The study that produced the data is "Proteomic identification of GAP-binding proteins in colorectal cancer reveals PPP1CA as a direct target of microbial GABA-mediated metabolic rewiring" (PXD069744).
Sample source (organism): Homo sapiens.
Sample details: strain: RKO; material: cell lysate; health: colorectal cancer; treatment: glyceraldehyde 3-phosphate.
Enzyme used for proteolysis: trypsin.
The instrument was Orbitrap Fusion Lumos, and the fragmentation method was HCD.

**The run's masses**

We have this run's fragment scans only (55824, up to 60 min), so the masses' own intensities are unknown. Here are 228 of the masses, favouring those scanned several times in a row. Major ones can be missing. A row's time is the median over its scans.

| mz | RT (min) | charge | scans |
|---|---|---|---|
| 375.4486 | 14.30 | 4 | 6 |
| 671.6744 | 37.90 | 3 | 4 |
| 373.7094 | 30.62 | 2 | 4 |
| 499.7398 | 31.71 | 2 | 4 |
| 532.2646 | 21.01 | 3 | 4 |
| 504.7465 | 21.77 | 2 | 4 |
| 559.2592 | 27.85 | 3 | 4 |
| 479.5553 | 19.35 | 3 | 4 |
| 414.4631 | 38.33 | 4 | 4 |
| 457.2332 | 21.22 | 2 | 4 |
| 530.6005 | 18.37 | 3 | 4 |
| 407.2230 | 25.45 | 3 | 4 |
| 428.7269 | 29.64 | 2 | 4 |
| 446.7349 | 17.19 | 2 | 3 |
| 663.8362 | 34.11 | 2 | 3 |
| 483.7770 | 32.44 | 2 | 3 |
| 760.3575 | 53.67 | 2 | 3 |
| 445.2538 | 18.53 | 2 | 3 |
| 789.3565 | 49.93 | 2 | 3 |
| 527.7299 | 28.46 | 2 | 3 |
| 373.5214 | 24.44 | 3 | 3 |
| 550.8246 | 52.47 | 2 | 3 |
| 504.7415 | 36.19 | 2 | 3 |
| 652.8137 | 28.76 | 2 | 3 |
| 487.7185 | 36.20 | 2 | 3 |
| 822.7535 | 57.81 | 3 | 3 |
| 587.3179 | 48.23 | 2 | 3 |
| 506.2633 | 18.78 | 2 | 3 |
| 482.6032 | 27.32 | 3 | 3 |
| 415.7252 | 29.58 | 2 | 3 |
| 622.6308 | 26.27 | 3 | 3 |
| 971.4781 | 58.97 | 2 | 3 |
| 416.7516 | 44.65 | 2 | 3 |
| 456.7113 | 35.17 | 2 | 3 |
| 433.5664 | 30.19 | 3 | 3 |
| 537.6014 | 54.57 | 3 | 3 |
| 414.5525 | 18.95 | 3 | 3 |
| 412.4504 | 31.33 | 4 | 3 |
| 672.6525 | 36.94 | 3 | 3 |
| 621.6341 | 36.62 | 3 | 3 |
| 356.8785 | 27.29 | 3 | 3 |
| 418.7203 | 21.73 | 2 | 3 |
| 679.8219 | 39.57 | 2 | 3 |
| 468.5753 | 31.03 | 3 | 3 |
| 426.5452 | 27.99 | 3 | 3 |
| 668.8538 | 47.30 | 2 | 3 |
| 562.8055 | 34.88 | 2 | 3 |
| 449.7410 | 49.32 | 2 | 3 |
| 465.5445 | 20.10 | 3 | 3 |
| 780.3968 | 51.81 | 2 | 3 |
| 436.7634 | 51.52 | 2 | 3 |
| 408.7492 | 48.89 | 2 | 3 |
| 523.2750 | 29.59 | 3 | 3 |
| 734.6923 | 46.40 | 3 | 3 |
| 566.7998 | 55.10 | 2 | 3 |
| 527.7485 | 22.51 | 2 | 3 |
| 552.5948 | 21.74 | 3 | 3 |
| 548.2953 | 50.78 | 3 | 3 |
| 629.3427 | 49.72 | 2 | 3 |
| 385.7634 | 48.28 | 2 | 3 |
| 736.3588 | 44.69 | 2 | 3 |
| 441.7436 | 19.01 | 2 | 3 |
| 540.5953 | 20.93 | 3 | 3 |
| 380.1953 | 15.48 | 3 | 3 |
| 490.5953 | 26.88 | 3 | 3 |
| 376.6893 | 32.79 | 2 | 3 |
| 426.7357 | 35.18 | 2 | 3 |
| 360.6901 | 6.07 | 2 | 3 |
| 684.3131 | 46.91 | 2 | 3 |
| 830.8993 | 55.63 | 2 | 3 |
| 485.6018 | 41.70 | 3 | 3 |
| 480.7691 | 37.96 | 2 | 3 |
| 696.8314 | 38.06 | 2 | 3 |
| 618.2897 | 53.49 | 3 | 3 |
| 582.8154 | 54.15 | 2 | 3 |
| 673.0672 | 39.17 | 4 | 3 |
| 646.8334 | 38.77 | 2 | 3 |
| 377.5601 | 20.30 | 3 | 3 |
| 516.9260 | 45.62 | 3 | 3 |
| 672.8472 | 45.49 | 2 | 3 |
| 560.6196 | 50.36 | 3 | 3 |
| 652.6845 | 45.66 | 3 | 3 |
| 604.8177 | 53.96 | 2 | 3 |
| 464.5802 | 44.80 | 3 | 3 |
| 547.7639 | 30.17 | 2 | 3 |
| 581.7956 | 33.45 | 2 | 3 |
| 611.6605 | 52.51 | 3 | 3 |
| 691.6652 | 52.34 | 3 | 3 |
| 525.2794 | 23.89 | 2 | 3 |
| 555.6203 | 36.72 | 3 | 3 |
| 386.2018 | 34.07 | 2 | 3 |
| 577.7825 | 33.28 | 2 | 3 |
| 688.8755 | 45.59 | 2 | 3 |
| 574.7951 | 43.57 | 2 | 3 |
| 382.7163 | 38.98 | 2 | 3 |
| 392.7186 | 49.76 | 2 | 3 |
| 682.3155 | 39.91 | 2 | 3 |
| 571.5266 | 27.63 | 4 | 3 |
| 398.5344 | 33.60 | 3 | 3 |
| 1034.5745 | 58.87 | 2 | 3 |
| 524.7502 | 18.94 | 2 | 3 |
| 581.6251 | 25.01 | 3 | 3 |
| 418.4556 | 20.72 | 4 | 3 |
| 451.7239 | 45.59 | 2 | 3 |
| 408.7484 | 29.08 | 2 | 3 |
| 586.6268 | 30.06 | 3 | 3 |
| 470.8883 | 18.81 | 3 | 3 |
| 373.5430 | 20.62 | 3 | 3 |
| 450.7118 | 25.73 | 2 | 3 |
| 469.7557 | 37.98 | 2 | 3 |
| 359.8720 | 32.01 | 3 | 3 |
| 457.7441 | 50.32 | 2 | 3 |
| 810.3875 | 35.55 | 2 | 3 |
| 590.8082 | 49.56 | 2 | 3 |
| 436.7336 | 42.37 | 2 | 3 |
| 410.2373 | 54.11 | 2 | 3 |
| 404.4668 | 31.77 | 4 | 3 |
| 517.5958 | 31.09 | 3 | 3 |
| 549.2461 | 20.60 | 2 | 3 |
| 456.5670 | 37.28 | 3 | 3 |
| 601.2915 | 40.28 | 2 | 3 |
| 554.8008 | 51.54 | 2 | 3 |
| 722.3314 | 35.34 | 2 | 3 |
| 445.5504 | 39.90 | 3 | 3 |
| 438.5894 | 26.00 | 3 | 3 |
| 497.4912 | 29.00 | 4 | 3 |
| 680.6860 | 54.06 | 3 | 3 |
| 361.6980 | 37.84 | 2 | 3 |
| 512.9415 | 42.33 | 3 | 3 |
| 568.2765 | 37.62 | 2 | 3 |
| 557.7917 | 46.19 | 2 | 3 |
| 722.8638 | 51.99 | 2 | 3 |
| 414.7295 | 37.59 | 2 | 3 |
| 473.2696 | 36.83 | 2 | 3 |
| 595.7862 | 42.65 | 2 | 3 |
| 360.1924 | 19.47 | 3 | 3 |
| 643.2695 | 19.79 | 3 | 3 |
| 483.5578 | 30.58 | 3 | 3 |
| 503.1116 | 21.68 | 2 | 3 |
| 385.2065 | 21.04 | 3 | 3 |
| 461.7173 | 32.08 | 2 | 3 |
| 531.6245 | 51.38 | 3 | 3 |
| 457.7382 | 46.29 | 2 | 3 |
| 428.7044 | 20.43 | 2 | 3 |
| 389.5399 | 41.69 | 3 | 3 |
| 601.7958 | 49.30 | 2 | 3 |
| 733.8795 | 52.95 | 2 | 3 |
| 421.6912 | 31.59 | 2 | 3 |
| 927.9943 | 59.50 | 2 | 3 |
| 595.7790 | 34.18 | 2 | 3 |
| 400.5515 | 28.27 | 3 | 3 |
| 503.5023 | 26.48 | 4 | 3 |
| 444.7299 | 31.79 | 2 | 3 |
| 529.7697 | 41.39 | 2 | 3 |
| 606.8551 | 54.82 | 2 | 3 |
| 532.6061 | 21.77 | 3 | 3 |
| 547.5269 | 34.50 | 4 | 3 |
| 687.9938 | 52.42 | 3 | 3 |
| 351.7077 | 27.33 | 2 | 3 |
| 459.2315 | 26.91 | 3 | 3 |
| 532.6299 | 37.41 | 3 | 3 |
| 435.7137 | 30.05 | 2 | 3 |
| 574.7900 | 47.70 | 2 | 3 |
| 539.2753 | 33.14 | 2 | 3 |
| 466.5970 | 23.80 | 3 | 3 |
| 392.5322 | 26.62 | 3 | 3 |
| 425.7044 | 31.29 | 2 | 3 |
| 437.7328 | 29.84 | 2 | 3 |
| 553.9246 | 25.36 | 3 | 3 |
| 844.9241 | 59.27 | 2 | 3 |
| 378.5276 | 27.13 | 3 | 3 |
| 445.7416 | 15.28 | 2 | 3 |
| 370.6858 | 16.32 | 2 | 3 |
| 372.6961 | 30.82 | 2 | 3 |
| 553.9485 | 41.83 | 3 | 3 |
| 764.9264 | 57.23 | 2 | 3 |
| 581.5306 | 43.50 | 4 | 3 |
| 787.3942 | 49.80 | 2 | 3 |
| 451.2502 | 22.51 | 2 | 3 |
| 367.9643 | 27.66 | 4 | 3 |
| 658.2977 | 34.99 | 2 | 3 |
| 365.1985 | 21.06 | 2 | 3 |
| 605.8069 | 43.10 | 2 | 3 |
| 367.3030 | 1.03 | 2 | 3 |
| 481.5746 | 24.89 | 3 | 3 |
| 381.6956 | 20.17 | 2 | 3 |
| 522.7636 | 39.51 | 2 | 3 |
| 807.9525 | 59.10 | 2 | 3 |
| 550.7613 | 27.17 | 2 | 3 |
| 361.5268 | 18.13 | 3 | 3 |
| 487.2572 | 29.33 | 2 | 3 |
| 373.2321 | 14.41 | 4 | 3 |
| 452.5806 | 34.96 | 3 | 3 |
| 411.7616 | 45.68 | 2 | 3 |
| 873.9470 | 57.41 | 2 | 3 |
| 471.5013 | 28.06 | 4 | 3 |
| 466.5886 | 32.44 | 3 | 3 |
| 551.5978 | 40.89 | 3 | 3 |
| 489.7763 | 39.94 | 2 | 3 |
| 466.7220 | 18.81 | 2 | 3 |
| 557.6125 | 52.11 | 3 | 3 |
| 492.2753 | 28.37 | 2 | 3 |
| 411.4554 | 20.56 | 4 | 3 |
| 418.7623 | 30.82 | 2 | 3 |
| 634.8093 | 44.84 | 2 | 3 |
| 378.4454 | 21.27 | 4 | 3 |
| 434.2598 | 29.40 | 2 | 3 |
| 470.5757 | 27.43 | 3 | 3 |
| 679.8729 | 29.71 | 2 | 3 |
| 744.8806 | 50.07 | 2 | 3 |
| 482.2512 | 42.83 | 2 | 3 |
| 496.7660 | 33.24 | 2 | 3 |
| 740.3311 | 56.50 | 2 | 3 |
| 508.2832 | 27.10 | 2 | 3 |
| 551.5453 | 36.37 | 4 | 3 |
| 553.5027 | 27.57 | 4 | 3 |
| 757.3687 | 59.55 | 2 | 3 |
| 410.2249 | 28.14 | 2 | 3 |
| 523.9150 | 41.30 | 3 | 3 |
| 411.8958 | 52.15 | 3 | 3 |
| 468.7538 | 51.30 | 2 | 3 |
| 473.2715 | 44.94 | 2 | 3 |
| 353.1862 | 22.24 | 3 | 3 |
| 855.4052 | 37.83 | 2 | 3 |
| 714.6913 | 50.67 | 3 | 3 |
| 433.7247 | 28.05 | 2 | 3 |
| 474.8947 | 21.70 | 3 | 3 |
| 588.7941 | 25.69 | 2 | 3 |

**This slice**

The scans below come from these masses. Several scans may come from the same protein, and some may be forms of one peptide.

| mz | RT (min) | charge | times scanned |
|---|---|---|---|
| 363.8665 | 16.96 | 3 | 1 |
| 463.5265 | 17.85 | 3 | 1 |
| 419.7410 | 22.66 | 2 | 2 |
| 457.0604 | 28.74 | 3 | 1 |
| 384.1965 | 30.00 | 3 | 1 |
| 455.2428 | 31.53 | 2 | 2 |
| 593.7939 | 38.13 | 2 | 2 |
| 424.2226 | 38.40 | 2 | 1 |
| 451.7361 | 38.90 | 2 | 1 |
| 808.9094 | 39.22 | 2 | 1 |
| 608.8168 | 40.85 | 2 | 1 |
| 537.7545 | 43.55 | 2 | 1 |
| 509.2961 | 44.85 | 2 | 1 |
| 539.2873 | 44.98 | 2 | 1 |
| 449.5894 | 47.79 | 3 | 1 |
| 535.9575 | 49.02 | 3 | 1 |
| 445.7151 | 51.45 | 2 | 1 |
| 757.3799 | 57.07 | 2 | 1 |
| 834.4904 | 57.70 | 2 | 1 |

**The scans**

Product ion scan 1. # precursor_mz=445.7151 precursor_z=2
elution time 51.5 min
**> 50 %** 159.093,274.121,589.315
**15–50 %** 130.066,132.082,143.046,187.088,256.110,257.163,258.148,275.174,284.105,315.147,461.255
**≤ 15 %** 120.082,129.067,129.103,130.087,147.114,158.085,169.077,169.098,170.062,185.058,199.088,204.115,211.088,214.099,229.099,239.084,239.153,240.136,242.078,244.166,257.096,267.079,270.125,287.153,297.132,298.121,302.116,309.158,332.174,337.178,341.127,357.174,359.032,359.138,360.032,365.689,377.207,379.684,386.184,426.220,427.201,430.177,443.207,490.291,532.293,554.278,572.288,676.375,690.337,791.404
Proposed peptide: DWGAWQK
Estimated probability: 0.98
From: Alpha-enolase (ENO1, P06733)
Interpreted peaks:
129.067 → internal GA
129.103 → y1-H2O+
130.087 → y1-NH3+
147.114 → y1+
159.093 → immonium W
257.163 → y2-H2O+
258.148 → y2-NH3+
274.121 → a2+
275.174 → y2+
284.105 → b2-H2O+
287.153 → internal WQ-CO
302.116 → b2+
315.147 → internal WQ
341.127 → b3-H2O+
359.138 → b3+
386.184 → internal AWQ
430.177 → b4+
443.207 → internal GAWQ
461.255 → y3+
532.293 → y4+
572.288 → y5-NH3+
589.315 → y5+

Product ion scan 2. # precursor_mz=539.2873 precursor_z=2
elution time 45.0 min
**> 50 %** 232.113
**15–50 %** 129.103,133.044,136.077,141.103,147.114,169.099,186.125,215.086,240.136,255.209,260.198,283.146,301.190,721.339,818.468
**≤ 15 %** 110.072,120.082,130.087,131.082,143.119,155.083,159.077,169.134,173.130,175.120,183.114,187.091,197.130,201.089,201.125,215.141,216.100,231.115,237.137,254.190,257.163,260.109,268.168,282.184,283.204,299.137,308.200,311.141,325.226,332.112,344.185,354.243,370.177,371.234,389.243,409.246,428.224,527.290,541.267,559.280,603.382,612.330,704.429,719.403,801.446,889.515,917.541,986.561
Proposed peptide: C[Carbamidomethyl]VNTTLQ[Deamidated]IK
Estimated probability: 0.99
From: Adenylyl cyclase-associated protein 1 (CAP1, Q01518)
Interpreted peaks:
129.103 → y1-H2O+
130.087 → y1-NH3+
133.044 → a1+
147.114 → y1+
232.113 → a2+
260.109 → b2+
260.198 → y2+
344.185 → internal TLQ[Deamidated]
371.234 → y3-H2O+
389.243 → y3+
603.382 → y5+
704.429 → y6+
801.446 → y7-NH3+
818.468 → y7+
917.541 → y8+

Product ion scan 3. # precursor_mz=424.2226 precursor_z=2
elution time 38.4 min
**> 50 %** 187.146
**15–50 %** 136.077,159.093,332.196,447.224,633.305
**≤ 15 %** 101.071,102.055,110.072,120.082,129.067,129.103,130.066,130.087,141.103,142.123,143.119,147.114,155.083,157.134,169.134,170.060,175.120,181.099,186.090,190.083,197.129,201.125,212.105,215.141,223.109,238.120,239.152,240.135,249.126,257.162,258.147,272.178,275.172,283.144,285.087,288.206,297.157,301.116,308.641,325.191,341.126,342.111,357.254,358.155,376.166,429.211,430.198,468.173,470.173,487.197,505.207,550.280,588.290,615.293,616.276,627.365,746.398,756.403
Proposed peptide: TLWN[Deamidated]GQK
Estimated probability: 0.99
From: Adenylyl cyclase-associated protein 1 (CAP1, Q01518)
Interpreted peaks:
101.071 → immonium Q
129.103 → y1-H2O+
130.087 → y1-NH3+
147.114 → y1+
159.093 → immonium W
186.090 → internal GQ
187.146 → a2+
197.129 → b2-H2O+
215.141 → b2+
257.162 → y2-H2O+
258.147 → y2-NH3+
275.172 → y2+
301.116 → internal N[Deamidated]GQ
308.641 → y5-NH3++
332.196 → y3+
429.211 → y4-H2O+
430.198 → y4-NH3+
447.224 → y4+
487.197 → internal WN[Deamidated]GQ
616.276 → y5-NH3+
633.305 → y5+

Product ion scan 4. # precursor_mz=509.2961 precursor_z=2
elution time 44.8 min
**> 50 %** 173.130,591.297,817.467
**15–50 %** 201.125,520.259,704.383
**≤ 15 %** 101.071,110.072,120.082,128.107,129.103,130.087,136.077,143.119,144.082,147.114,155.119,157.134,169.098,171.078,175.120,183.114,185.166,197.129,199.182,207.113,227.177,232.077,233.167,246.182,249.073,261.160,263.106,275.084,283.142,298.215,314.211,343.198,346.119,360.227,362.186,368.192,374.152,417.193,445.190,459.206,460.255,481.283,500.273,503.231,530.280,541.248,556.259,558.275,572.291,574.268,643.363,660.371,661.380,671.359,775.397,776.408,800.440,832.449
Proposed peptide: TVLIAC[Carbamidomethyl]NVK
Estimated probability: 0.99
From: DNA replication licensing factor MCM3 (MCM3, P25205)
Interpreted peaks:
129.103 → y1-H2O+
130.087 → y1-NH3+
147.114 → y1+
173.130 → a2+
183.114 → b2-H2O+
199.182 → internal LI-CO
201.125 → b2+
227.177 → internal LI
232.077 → internal AC[Carbamidomethyl]
246.182 → y2+
275.084 → internal C[Carbamidomethyl]N
298.215 → internal LIA
314.211 → b3+
343.198 → y3-NH3+
346.119 → internal AC[Carbamidomethyl]N
360.227 → y3+
374.152 → internal C[Carbamidomethyl]NV
445.190 → internal AC[Carbamidomethyl]NV
459.206 → internal IAC[Carbamidomethyl]N
503.231 → y4-NH3+
520.259 → y4+
574.268 → y5-NH3+
591.297 → y5+
704.383 → y6+
800.440 → y7-NH3+
817.467 → y7+

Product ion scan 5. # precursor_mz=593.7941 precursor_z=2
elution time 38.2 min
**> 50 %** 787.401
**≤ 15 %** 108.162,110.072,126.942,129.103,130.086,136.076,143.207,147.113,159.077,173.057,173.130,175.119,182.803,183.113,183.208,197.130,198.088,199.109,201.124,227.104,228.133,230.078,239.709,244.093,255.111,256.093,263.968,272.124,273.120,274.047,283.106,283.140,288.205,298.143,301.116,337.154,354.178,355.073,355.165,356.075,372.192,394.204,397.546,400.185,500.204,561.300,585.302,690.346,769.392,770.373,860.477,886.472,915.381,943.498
Proposed peptide: GDAGVPESGEIR
Estimated probability: 0.99
From: DNA fragmentation factor subunit alpha (DFFA, O00273)
Interpreted peaks:
173.057 → b2+
175.119 → y1+
197.130 → internal VP
199.109 → internal PE-CO
227.104 → internal PE
228.133 → internal AGV
244.093 → b3+
273.120 → a4+
283.106 → b4-H2O+
288.205 → y2+
301.116 → b4+
372.192 → a5+
394.204 → y7++
400.185 → b5+
500.204 → internal PESGE
561.300 → y5+
690.346 → y6+
769.392 → y7-H2O+
770.373 → y7-NH3+
787.401 → y7+
886.472 → y8+
943.498 → y9+

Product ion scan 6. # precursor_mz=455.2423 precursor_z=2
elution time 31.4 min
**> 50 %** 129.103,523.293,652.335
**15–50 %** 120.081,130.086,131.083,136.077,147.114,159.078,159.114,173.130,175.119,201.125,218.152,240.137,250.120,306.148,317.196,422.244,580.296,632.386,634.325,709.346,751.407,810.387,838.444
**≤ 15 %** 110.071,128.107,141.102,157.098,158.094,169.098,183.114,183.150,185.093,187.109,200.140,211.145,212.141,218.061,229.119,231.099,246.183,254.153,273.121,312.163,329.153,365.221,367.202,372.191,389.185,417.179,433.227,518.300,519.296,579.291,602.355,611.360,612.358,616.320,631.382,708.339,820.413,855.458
Proposed peptide: ASVETGFAK
Estimated probability: 0.99
From: Ferroptosis suppressor protein 1 (AIFM2, Q9BRQ8)
Interpreted peaks:
120.081 → immonium F
129.103 → y1-H2O+
130.086 → y1-NH3+
131.083 → a2+
147.114 → y1+
159.078 → b2+
159.114 → internal SV-CO
169.098 → internal SV-H2O
187.109 → internal SV
200.140 → y2-H2O+
201.125 → y2-NH3+
218.152 → y2+
229.119 → internal VE
231.099 → internal ET
240.137 → b3-H2O+
306.148 → internal TGF
365.221 → y3+
367.202 → y7-H2O++
422.244 → y4+
523.293 → y5+
634.325 → y6-H2O+
652.335 → y6+
751.407 → y7+
838.444 → y8+

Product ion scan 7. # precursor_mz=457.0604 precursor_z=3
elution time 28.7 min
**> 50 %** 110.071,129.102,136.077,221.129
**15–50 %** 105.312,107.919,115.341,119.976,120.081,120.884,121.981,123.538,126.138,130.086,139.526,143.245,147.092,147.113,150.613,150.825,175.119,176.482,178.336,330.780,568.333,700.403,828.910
Proposed peptide: unassigned

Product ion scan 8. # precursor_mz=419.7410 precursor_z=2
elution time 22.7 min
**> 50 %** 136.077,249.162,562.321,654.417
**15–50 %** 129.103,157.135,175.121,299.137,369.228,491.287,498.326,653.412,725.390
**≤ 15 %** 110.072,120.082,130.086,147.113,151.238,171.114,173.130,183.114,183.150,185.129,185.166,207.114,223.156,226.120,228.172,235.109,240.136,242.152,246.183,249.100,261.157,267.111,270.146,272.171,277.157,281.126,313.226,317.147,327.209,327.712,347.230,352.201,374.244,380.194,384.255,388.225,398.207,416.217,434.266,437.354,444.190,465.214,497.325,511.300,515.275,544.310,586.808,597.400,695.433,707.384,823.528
Proposed peptide: LYAGSTVK
Estimated probability: 0.99
From: Thioredoxin reductase 1, cytoplasmic (TXNRD1, Q16881)
Interpreted peaks:
129.103 → y1-H2O+
130.086 → y1-NH3+
136.077 → immonium Y
147.113 → y1+
207.114 → internal YA-CO
228.172 → y2-H2O+
235.109 → internal YA
246.183 → y2+
249.162 → a2+
277.157 → b2+
317.147 → internal AGST
347.230 → y3+
434.266 → y4+
491.287 → y5+
544.310 → y6-H2O+
562.321 → y6+
707.384 → y7-H2O+
725.390 → y7+
Probably co-isolated: AIGVKPPR, 2+, precursor 419.27. Ions: y1+ 175.121, b2+ 185.129, b3+ 242.152, y2+ 272.171, y3+ 369.228, y4+ 497.325, y6+ 653.412

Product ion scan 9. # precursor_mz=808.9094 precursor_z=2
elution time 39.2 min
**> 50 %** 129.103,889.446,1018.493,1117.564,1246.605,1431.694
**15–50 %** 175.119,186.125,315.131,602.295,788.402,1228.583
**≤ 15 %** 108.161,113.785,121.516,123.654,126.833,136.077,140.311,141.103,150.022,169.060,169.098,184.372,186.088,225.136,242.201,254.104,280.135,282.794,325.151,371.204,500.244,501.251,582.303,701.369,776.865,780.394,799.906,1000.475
Proposed peptide: GKGQEVETSVTYYR
Estimated probability: 0.99
From: Cytochrome b5 type B (CYB5B, O43169)
Interpreted peaks:
136.077 → immonium Y
169.098 → b2-NH3+
175.119 → y1+
186.088 → internal GQ
186.125 → b2+
225.136 → b3-H2O+
315.131 → internal GQE
371.204 → b4+
500.244 → b5+
501.251 → y3+
582.303 → b6-NH3+
602.295 → y4+
701.369 → y5+
780.394 → y13++
788.402 → y6+
799.906 → prec-H2O++
889.446 → y7+
1000.475 → y8-H2O+
1018.493 → y8+
1117.564 → y9+
1228.583 → y10-H2O+
1246.605 → y10+
1431.694 → y12+

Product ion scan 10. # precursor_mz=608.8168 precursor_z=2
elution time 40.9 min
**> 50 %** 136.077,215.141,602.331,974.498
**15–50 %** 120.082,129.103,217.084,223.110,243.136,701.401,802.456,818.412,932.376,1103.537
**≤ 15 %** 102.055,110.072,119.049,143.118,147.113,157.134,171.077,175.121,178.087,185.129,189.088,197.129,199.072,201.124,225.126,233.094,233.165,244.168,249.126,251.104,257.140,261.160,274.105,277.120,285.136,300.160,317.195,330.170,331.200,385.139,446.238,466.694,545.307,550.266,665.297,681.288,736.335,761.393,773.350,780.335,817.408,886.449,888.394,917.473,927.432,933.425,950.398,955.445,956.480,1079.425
Proposed peptide: LEGN[Deamidated]TVGVEAAR
Estimated probability: 0.99
From: Ran GTPase-activating protein 1 (RANGAP1, P46060)
Interpreted peaks:
102.055 → immonium E
175.121 → y1+
189.088 → internal N[Deamidated]T-CO
199.072 → internal N[Deamidated]T-H2O
201.124 → internal TV
215.141 → a2+
217.084 → internal N[Deamidated]T
225.126 → b2-H2O+
243.136 → b2+
274.105 → internal GN[Deamidated]T
300.160 → b3+
317.195 → y3+
446.238 → y4+
545.307 → y5+
602.331 → y6+
701.401 → y7+
802.456 → y8+
917.473 → y9+
956.480 → y10-H2O+
974.498 → y10+
1103.537 → y11+

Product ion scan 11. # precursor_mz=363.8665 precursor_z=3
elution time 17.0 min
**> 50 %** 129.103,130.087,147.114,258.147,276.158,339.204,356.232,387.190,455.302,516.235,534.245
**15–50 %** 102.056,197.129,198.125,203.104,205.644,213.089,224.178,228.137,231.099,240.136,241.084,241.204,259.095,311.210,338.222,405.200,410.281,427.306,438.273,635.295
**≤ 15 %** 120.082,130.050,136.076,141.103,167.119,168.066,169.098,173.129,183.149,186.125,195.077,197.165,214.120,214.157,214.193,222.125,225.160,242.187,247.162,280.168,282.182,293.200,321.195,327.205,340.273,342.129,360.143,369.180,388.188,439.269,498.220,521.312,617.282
Proposed peptide: KLNVTEQ[Deamidated]EK
Estimated probability: 0.99
From: Alpha-enolase (ENO1, P06733)
Interpreted peaks:
102.056 → immonium E
129.103 → y1-H2O+
130.087 → y1-NH3+
147.114 → y1+
186.125 → internal NV-CO
203.104 → y3++
213.089 → internal TE-H2O
214.120 → internal NV
214.193 → a2+
224.178 → b2-H2O+
225.160 → b2-NH3+
228.137 → internal LN
231.099 → internal TE
241.084 → internal EQ[Deamidated]-H2O
242.187 → b2+
258.147 → y2-H2O+
259.095 → internal EQ[Deamidated]
276.158 → y2+
327.205 → internal LNV
338.222 → b3-H2O+
339.204 → b3-NH3+
356.232 → b3+
360.143 → internal TEQ[Deamidated]
387.190 → y3-H2O+
405.200 → y3+
427.306 → a4+
438.273 → b4-NH3+
455.302 → b4+
516.235 → y4-H2O+
534.245 → y4+
617.282 → y5-H2O+
635.295 → y5+

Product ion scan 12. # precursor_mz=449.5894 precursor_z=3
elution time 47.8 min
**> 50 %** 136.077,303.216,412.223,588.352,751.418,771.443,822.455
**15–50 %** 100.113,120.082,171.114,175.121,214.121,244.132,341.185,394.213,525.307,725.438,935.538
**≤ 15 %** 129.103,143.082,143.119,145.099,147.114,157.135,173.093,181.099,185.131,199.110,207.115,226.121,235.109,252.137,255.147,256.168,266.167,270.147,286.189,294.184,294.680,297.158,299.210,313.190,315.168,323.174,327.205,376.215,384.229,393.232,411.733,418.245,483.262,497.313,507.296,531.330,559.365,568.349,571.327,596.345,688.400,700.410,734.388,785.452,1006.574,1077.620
Proposed peptide: PTAAAIAYGLDKR
Estimated probability: 0.99
From: Endoplasmic reticulum chaperone BiP (HSPA5, P11021)
Interpreted peaks:
136.077 → immonium Y
143.082 → internal AA
145.099 → internal TA-CO
157.135 → internal AI-CO
171.114 → a2+
173.093 → internal TA
175.121 → y1+
181.099 → b2-H2O+
185.131 → internal AI
199.110 → b2+
207.115 → internal AY-CO
214.121 → internal AAA
235.109 → internal AY
244.132 → internal DK
252.137 → b3-H2O+
256.168 → internal AAI
266.167 → y4++
270.147 → b3+
286.189 → y2-NH3+
294.680 → y5++
303.216 → y2+
313.190 → a4+
315.168 → internal TAAA
323.174 → b4-H2O+
327.205 → internal AAAI
341.185 → b4+
376.215 → y6++
384.229 → a5+
394.213 → b5-H2O+
411.733 → y7++
412.223 → b5+
418.245 → y3+
497.313 → a6+
507.296 → b6-H2O+
525.307 → b6+
531.330 → y4+
568.349 → a7+
571.327 → y5-NH3+
588.352 → y5+
596.345 → b7+
734.388 → y6-NH3+
751.418 → y6+
822.455 → y7+
935.538 → y8+
1006.574 → y9+
1077.620 → y10+

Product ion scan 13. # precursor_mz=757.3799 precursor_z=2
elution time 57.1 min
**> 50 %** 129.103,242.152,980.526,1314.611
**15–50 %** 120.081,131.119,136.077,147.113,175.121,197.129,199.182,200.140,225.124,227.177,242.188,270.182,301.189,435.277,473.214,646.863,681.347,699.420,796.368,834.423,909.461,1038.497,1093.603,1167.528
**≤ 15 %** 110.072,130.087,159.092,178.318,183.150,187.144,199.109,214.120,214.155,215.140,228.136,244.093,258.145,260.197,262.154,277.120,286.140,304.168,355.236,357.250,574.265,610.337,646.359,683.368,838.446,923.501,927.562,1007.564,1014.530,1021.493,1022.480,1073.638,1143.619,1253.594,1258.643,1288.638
Proposed peptide: AKFEELN[Deamidated]MDLFR
Estimated probability: 0.98
From: Endoplasmic reticulum chaperone BiP (HSPA5, P11021)
Interpreted peaks:
120.081 → immonium F
175.121 → y1+
200.140 → b2+
435.277 → y3+
681.347 → y5+
796.368 → y6+
909.461 → y7+
1038.497 → y8+
1167.528 → y9+
1314.611 → y10+

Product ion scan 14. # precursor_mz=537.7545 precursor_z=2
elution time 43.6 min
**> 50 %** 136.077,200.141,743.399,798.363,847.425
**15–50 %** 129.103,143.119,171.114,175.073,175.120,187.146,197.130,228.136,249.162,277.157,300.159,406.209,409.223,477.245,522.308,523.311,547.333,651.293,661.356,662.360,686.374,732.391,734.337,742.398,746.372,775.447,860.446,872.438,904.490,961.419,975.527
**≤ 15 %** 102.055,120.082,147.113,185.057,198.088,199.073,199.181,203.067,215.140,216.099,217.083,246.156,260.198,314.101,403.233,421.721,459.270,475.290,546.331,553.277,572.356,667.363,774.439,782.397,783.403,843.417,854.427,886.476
Proposed peptide: none found

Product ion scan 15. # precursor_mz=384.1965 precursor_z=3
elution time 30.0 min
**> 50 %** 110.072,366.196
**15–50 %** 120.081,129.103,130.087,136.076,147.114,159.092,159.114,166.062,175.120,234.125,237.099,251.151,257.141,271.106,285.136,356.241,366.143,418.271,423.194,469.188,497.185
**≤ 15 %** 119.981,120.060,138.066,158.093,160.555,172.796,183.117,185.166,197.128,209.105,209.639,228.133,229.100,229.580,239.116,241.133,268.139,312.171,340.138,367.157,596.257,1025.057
Proposed peptide: [Formyl]-HAEMVHTGLK
Estimated probability: 0.80
Other contenders: another sequence or form 0.20
From: Adenylyl cyclase-associated protein 1 (CAP1, Q01518), if the peptide is right
Interpreted peaks:
110.072 → immonium H
129.103 → y1-H2O+
130.087 → y1-NH3+
138.066 → a1+
147.114 → y1+
159.114 → y3++
166.062 → b1+
209.105 → a2+
209.639 → y4++
237.099 → b2+
239.116 → internal HT
366.143 → b3+
367.157 → b6++
418.271 → y4+
469.188 → a4+
497.185 → b4+
596.257 → b5+

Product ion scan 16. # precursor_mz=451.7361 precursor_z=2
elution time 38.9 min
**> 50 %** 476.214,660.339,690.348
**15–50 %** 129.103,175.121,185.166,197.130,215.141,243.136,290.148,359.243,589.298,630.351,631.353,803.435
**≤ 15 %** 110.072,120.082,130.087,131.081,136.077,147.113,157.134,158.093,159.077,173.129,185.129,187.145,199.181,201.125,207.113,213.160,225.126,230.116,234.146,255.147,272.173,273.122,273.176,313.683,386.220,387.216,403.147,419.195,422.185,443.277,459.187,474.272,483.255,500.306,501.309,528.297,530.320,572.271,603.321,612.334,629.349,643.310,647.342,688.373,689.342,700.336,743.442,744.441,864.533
Proposed peptide: ELALGQ[Deamidated]DR
Estimated probability: 0.99
From: D-dopachrome decarboxylase (DDT, P30046) (or a close relative)
Interpreted peaks:
157.134 → internal LA-CO
158.093 → y1-NH3+
175.121 → y1+
185.129 → internal LA
215.141 → a2+
225.126 → b2-H2O+
243.136 → b2+
273.122 → y2-NH3+
290.148 → y2+
387.216 → y7++
419.195 → y3+
459.187 → y4-NH3+
476.214 → y4+
572.271 → y5-NH3+
589.298 → y5+
643.310 → y6-NH3+
660.339 → y6+

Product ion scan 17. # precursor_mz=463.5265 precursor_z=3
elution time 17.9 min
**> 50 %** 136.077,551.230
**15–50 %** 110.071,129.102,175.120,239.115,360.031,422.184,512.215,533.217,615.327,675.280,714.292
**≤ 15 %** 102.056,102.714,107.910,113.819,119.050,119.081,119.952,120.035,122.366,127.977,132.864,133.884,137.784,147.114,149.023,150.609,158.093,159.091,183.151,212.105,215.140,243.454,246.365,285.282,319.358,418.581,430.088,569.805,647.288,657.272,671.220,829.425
Proposed peptide: THGSEYYEC[Carbamidomethyl]SR
Estimated probability: 0.99
From: E3 ubiquitin-protein ligase ARIH2 (ARIH2, O95376)
Interpreted peaks:
102.056 → immonium E
110.071 → immonium H
136.077 → immonium Y
158.093 → y1-NH3+
175.120 → y1+
239.115 → b2+
422.184 → y3+
512.215 → b5+
533.217 → y4-H2O+
551.230 → y4+
657.272 → b6-H2O+
675.280 → b6+
714.292 → y5+

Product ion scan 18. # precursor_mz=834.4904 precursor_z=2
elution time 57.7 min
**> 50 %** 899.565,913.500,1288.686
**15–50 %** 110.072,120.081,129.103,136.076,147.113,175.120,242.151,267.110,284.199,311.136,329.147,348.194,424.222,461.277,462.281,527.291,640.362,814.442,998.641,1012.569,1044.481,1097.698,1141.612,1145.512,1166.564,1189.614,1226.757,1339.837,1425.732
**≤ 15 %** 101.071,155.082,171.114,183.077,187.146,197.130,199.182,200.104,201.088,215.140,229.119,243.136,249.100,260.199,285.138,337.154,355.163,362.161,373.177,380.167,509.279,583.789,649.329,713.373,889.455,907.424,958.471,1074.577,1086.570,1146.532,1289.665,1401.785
Proposed peptide: Q[Deamidated]AQIEVVPSASALIIK
Estimated probability: 0.98
From: Large ribosomal subunit protein uL11 (RPL12, P30050)
Interpreted peaks:
101.071 → immonium Q
129.103 → y1-H2O+
147.113 → y1+
183.077 → b2-H2O+
201.088 → b2+
260.199 → y2+
311.136 → b3-H2O+
329.147 → b3+
424.222 → b4-H2O+
899.565 → y9+
998.641 → y10+
1097.698 → y11+
1226.757 → y12+
1339.837 → y13+

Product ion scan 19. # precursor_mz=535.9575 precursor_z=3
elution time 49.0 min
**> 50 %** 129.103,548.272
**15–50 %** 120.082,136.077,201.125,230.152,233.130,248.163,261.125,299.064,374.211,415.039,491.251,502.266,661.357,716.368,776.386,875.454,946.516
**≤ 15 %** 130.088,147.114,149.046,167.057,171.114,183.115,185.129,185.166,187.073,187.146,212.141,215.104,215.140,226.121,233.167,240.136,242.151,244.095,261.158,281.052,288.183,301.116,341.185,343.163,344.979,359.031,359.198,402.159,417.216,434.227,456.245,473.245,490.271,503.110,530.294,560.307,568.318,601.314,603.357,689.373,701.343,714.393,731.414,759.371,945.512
Proposed peptide: TKPYIQVDIGGGQ[Deamidated]TK
Estimated probability: 0.95
From: Endoplasmic reticulum chaperone BiP (HSPA5, P11021)
Interpreted peaks:
129.103 → y1-H2O+
130.088 → y1-NH3+
136.077 → immonium Y
147.114 → y1+
171.114 → internal IG
187.073 → internal GQ[Deamidated]
212.141 → b2-H2O+
215.104 → internal VD
230.152 → b2+
233.130 → internal PY-CO
242.151 → internal IQ
244.095 → internal GGQ[Deamidated]
248.163 → y2+
261.125 → internal PY
301.116 → internal GGGQ[Deamidated]
343.163 → internal QVD
359.198 → y3-H2O+
374.211 → internal PYI
434.227 → y4+
473.245 → b4-NH3+
490.271 → b4+
491.251 → y5+
502.266 → y10++
548.272 → y6+
603.357 → b5+
661.357 → y7+
714.393 → b6-NH3+
716.368 → internal PYIQVD
731.414 → b6+
776.386 → y8+
875.454 → y9+
945.512 → b8+

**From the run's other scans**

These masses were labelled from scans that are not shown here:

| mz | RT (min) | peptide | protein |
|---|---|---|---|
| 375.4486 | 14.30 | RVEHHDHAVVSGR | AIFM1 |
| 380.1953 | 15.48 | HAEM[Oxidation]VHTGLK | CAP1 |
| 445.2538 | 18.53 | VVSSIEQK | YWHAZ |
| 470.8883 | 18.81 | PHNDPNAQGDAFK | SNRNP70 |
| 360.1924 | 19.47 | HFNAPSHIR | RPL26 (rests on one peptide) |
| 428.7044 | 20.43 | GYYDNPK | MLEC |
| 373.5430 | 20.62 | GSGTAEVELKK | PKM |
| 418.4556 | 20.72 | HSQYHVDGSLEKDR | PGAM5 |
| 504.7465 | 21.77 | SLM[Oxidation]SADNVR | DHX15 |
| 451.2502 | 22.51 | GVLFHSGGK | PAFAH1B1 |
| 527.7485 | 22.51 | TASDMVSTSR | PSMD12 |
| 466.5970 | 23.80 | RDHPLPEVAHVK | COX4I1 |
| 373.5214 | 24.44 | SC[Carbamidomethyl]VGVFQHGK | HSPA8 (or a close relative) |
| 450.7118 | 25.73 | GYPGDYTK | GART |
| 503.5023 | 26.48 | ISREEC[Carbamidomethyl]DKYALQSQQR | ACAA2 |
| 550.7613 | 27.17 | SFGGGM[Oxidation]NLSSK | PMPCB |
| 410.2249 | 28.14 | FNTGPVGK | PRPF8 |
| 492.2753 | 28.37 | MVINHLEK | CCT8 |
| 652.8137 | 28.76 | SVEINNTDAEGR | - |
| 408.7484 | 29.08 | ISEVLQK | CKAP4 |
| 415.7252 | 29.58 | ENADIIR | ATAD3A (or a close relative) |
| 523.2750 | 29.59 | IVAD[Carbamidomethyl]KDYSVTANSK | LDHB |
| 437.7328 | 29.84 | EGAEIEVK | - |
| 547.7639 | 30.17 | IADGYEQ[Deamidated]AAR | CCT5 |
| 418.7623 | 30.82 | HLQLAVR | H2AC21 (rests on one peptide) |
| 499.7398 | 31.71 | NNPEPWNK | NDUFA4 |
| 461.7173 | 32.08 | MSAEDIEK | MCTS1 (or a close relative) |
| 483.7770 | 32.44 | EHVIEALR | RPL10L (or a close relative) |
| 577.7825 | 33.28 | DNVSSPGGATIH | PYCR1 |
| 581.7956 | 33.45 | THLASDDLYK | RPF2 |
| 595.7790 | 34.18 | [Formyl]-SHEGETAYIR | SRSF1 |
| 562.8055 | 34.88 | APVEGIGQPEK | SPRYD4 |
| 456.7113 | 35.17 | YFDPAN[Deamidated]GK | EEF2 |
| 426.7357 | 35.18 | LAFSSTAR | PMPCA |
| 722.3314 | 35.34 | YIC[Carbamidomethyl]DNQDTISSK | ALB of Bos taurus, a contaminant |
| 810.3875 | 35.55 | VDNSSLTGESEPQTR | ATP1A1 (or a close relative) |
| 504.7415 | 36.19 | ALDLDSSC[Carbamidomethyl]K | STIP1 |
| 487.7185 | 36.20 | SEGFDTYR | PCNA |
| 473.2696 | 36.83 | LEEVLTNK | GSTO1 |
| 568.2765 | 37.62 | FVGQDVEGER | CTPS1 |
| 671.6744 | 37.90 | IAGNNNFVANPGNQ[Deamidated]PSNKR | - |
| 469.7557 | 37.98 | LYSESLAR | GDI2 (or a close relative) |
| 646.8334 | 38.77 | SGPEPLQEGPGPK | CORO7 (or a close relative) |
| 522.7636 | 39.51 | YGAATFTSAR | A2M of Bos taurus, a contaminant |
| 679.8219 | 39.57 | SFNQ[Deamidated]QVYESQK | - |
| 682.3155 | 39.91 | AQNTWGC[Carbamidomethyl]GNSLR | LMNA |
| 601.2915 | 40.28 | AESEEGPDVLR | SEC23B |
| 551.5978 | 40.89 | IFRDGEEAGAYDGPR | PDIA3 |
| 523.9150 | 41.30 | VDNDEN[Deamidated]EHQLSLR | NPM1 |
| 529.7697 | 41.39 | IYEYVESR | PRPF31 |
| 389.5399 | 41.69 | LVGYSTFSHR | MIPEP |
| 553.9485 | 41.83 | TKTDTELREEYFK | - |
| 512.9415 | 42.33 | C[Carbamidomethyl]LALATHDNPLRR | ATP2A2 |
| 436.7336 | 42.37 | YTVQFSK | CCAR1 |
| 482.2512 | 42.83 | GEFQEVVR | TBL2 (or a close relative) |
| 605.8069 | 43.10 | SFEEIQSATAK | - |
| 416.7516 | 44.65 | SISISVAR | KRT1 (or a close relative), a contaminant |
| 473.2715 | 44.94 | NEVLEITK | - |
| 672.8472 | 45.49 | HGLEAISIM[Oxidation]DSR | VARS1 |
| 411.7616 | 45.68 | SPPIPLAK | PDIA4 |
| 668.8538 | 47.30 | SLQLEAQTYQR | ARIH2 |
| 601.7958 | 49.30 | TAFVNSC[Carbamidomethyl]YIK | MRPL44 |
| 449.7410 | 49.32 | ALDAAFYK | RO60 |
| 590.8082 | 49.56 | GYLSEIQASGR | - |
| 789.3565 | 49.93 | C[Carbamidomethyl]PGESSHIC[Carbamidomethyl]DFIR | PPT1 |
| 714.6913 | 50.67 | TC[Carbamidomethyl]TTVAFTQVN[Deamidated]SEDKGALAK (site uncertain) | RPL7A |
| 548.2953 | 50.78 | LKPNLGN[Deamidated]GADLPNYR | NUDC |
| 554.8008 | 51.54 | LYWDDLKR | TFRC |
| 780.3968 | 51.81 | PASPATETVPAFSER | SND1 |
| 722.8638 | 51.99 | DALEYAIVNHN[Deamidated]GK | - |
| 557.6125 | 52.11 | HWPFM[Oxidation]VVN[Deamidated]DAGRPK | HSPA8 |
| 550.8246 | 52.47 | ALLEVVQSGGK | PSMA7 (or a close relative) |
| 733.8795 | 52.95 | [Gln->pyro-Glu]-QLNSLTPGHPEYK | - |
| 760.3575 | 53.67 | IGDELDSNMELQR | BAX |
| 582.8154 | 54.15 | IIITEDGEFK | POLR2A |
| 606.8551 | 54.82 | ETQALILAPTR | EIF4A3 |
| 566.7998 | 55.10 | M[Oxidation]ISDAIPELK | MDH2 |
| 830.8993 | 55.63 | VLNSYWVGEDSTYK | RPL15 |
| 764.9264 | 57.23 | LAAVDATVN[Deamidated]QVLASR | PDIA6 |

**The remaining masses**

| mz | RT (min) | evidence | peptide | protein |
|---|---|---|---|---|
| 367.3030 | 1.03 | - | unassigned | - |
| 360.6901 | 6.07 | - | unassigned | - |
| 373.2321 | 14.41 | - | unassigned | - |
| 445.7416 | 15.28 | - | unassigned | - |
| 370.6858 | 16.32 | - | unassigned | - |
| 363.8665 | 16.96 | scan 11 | KLNVTEQ[Deamidated]EK | ENO1 |
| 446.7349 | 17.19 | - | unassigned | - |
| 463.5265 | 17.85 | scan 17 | THGSEYYEC[Carbamidomethyl]SR | ARIH2 |
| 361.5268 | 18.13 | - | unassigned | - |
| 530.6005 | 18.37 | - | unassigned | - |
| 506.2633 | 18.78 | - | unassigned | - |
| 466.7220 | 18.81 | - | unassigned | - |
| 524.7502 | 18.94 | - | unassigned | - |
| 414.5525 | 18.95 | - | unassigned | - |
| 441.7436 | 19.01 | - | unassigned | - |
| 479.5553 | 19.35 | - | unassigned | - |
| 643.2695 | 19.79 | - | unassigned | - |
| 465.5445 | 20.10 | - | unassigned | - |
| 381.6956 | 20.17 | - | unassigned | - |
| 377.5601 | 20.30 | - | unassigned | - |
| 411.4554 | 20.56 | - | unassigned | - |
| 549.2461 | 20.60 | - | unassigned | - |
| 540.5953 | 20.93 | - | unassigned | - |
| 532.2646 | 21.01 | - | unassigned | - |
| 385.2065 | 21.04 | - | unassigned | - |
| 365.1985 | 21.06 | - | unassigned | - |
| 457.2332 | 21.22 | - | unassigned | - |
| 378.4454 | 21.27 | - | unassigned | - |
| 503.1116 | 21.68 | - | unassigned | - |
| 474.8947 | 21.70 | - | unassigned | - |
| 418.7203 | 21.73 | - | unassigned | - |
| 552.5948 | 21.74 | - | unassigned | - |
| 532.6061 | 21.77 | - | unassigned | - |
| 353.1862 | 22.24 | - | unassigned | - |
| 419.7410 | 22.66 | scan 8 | LYAGSTVK | TXNRD1 |
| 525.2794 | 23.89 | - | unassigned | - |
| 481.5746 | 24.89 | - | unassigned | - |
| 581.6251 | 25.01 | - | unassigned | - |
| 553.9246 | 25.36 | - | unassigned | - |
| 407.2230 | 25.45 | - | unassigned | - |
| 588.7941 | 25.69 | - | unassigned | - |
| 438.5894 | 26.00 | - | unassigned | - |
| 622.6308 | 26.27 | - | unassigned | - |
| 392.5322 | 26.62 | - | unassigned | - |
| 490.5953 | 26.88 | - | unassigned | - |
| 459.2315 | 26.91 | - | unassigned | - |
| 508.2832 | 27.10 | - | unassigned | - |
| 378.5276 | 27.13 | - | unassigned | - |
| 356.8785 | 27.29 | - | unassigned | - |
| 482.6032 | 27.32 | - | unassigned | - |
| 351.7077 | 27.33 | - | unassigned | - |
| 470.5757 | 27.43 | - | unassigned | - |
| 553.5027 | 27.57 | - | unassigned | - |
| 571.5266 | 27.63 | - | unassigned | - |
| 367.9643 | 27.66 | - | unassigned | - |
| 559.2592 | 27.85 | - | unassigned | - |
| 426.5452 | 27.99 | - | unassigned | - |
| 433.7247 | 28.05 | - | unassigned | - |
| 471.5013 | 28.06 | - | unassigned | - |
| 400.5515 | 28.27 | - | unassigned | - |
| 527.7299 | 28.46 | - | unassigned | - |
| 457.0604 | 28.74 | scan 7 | unassigned | - |
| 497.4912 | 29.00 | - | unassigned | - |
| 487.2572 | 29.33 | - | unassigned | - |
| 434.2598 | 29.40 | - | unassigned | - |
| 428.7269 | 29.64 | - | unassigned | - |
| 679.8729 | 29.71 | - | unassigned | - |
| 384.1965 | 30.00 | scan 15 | [Formyl]-HAEMVHTGLK (uncertain) | CAP1, if the peptide is right |
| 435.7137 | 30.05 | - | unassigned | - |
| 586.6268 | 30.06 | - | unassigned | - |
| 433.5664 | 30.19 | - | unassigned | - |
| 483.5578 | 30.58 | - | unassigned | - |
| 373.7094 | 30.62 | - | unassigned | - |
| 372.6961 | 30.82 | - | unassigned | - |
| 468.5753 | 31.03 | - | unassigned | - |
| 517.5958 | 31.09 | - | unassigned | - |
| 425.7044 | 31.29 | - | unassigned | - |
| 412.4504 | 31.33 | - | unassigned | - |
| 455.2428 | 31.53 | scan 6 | ASVETGFAK | AIFM2 |
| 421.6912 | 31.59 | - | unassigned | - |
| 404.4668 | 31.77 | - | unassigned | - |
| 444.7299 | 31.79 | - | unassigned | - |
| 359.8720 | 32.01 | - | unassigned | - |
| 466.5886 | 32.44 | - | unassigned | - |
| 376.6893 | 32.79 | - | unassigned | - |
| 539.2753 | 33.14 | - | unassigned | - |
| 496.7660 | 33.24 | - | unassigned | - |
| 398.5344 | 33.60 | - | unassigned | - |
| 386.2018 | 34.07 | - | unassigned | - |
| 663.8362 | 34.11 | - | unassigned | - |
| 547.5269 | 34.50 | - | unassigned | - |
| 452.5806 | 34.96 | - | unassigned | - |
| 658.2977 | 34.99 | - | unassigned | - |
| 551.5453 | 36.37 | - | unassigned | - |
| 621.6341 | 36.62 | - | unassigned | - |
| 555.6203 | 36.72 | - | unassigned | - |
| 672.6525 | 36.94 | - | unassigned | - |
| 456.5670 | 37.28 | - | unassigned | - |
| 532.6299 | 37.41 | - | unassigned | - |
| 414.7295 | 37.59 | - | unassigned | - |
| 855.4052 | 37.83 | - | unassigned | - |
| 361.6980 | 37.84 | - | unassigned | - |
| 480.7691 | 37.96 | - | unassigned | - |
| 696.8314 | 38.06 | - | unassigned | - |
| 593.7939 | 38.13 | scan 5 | GDAGVPESGEIR | DFFA |
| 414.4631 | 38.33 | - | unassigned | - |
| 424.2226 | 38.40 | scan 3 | TLWN[Deamidated]GQK | CAP1 |
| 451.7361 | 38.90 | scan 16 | ELALGQ[Deamidated]DR | DDT (or a close relative) |
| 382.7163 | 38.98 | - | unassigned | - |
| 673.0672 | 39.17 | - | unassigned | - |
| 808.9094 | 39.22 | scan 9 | GKGQEVETSVTYYR | CYB5B |
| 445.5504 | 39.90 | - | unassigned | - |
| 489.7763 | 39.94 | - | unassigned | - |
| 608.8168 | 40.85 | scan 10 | LEGN[Deamidated]TVGVEAAR | RANGAP1 |
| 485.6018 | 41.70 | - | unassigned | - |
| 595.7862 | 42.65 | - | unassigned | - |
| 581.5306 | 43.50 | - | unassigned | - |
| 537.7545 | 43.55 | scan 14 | unassigned | - |
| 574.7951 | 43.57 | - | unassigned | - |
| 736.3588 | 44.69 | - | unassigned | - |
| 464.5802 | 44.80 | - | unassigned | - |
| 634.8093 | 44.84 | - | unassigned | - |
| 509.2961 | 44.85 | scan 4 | TVLIAC[Carbamidomethyl]NVK | MCM3 |
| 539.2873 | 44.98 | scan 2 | C[Carbamidomethyl]VNTTLQ[Deamidated]IK | CAP1 |
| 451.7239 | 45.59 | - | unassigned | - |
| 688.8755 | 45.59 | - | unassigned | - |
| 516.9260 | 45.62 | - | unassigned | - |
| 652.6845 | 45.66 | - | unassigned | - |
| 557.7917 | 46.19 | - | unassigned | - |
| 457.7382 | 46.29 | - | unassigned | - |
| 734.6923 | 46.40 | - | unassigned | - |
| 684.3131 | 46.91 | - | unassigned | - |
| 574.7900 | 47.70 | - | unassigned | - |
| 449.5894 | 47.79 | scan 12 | PTAAAIAYGLDKR | HSPA5 |
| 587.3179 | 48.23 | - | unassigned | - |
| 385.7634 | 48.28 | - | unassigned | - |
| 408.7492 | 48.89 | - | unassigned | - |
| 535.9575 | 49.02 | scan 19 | TKPYIQVDIGGGQ[Deamidated]TK | HSPA5 |
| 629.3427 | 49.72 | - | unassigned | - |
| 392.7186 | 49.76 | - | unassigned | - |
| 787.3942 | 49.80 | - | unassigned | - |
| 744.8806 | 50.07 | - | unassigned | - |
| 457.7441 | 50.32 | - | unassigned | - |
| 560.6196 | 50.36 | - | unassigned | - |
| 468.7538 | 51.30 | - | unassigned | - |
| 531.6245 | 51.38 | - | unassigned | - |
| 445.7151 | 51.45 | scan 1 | DWGAWQK | ENO1 |
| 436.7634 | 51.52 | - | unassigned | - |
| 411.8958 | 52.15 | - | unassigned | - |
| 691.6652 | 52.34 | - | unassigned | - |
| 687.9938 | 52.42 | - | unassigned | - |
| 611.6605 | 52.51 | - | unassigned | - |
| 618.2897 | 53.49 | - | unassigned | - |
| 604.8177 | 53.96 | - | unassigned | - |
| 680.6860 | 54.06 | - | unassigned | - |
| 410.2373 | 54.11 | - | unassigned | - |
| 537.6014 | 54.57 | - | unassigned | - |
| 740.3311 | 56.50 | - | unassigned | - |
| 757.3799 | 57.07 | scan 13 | AKFEELN[Deamidated]MDLFR | HSPA5 |
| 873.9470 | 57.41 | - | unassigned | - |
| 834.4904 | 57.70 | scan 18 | Q[Deamidated]AQIEVVPSASALIIK | RPL12 |
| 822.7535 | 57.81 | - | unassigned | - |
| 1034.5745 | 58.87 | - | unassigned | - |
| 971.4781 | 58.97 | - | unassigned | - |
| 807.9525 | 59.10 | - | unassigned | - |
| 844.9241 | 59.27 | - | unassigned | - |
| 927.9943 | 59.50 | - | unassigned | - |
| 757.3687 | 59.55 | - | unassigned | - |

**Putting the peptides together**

- Scans 1 and 11: 2 peptides of Alpha-enolase (ENO1, P06733). These scans cover residues 81-89 and 300-306 of its 434 residues.
- Scans 2 and 3: 2 peptides of Adenylyl cyclase-associated protein 1 (CAP1, Q01518). These scans cover residues 356-364 and 459-465 of its 475 residues. Scan 15 may belong here too.
- Scans 12, 13 and 19: 3 peptides of Endoplasmic reticulum chaperone BiP (HSPA5, P11021). These scans cover residues 124-138, 202-214 and 325-336 of its 654 residues.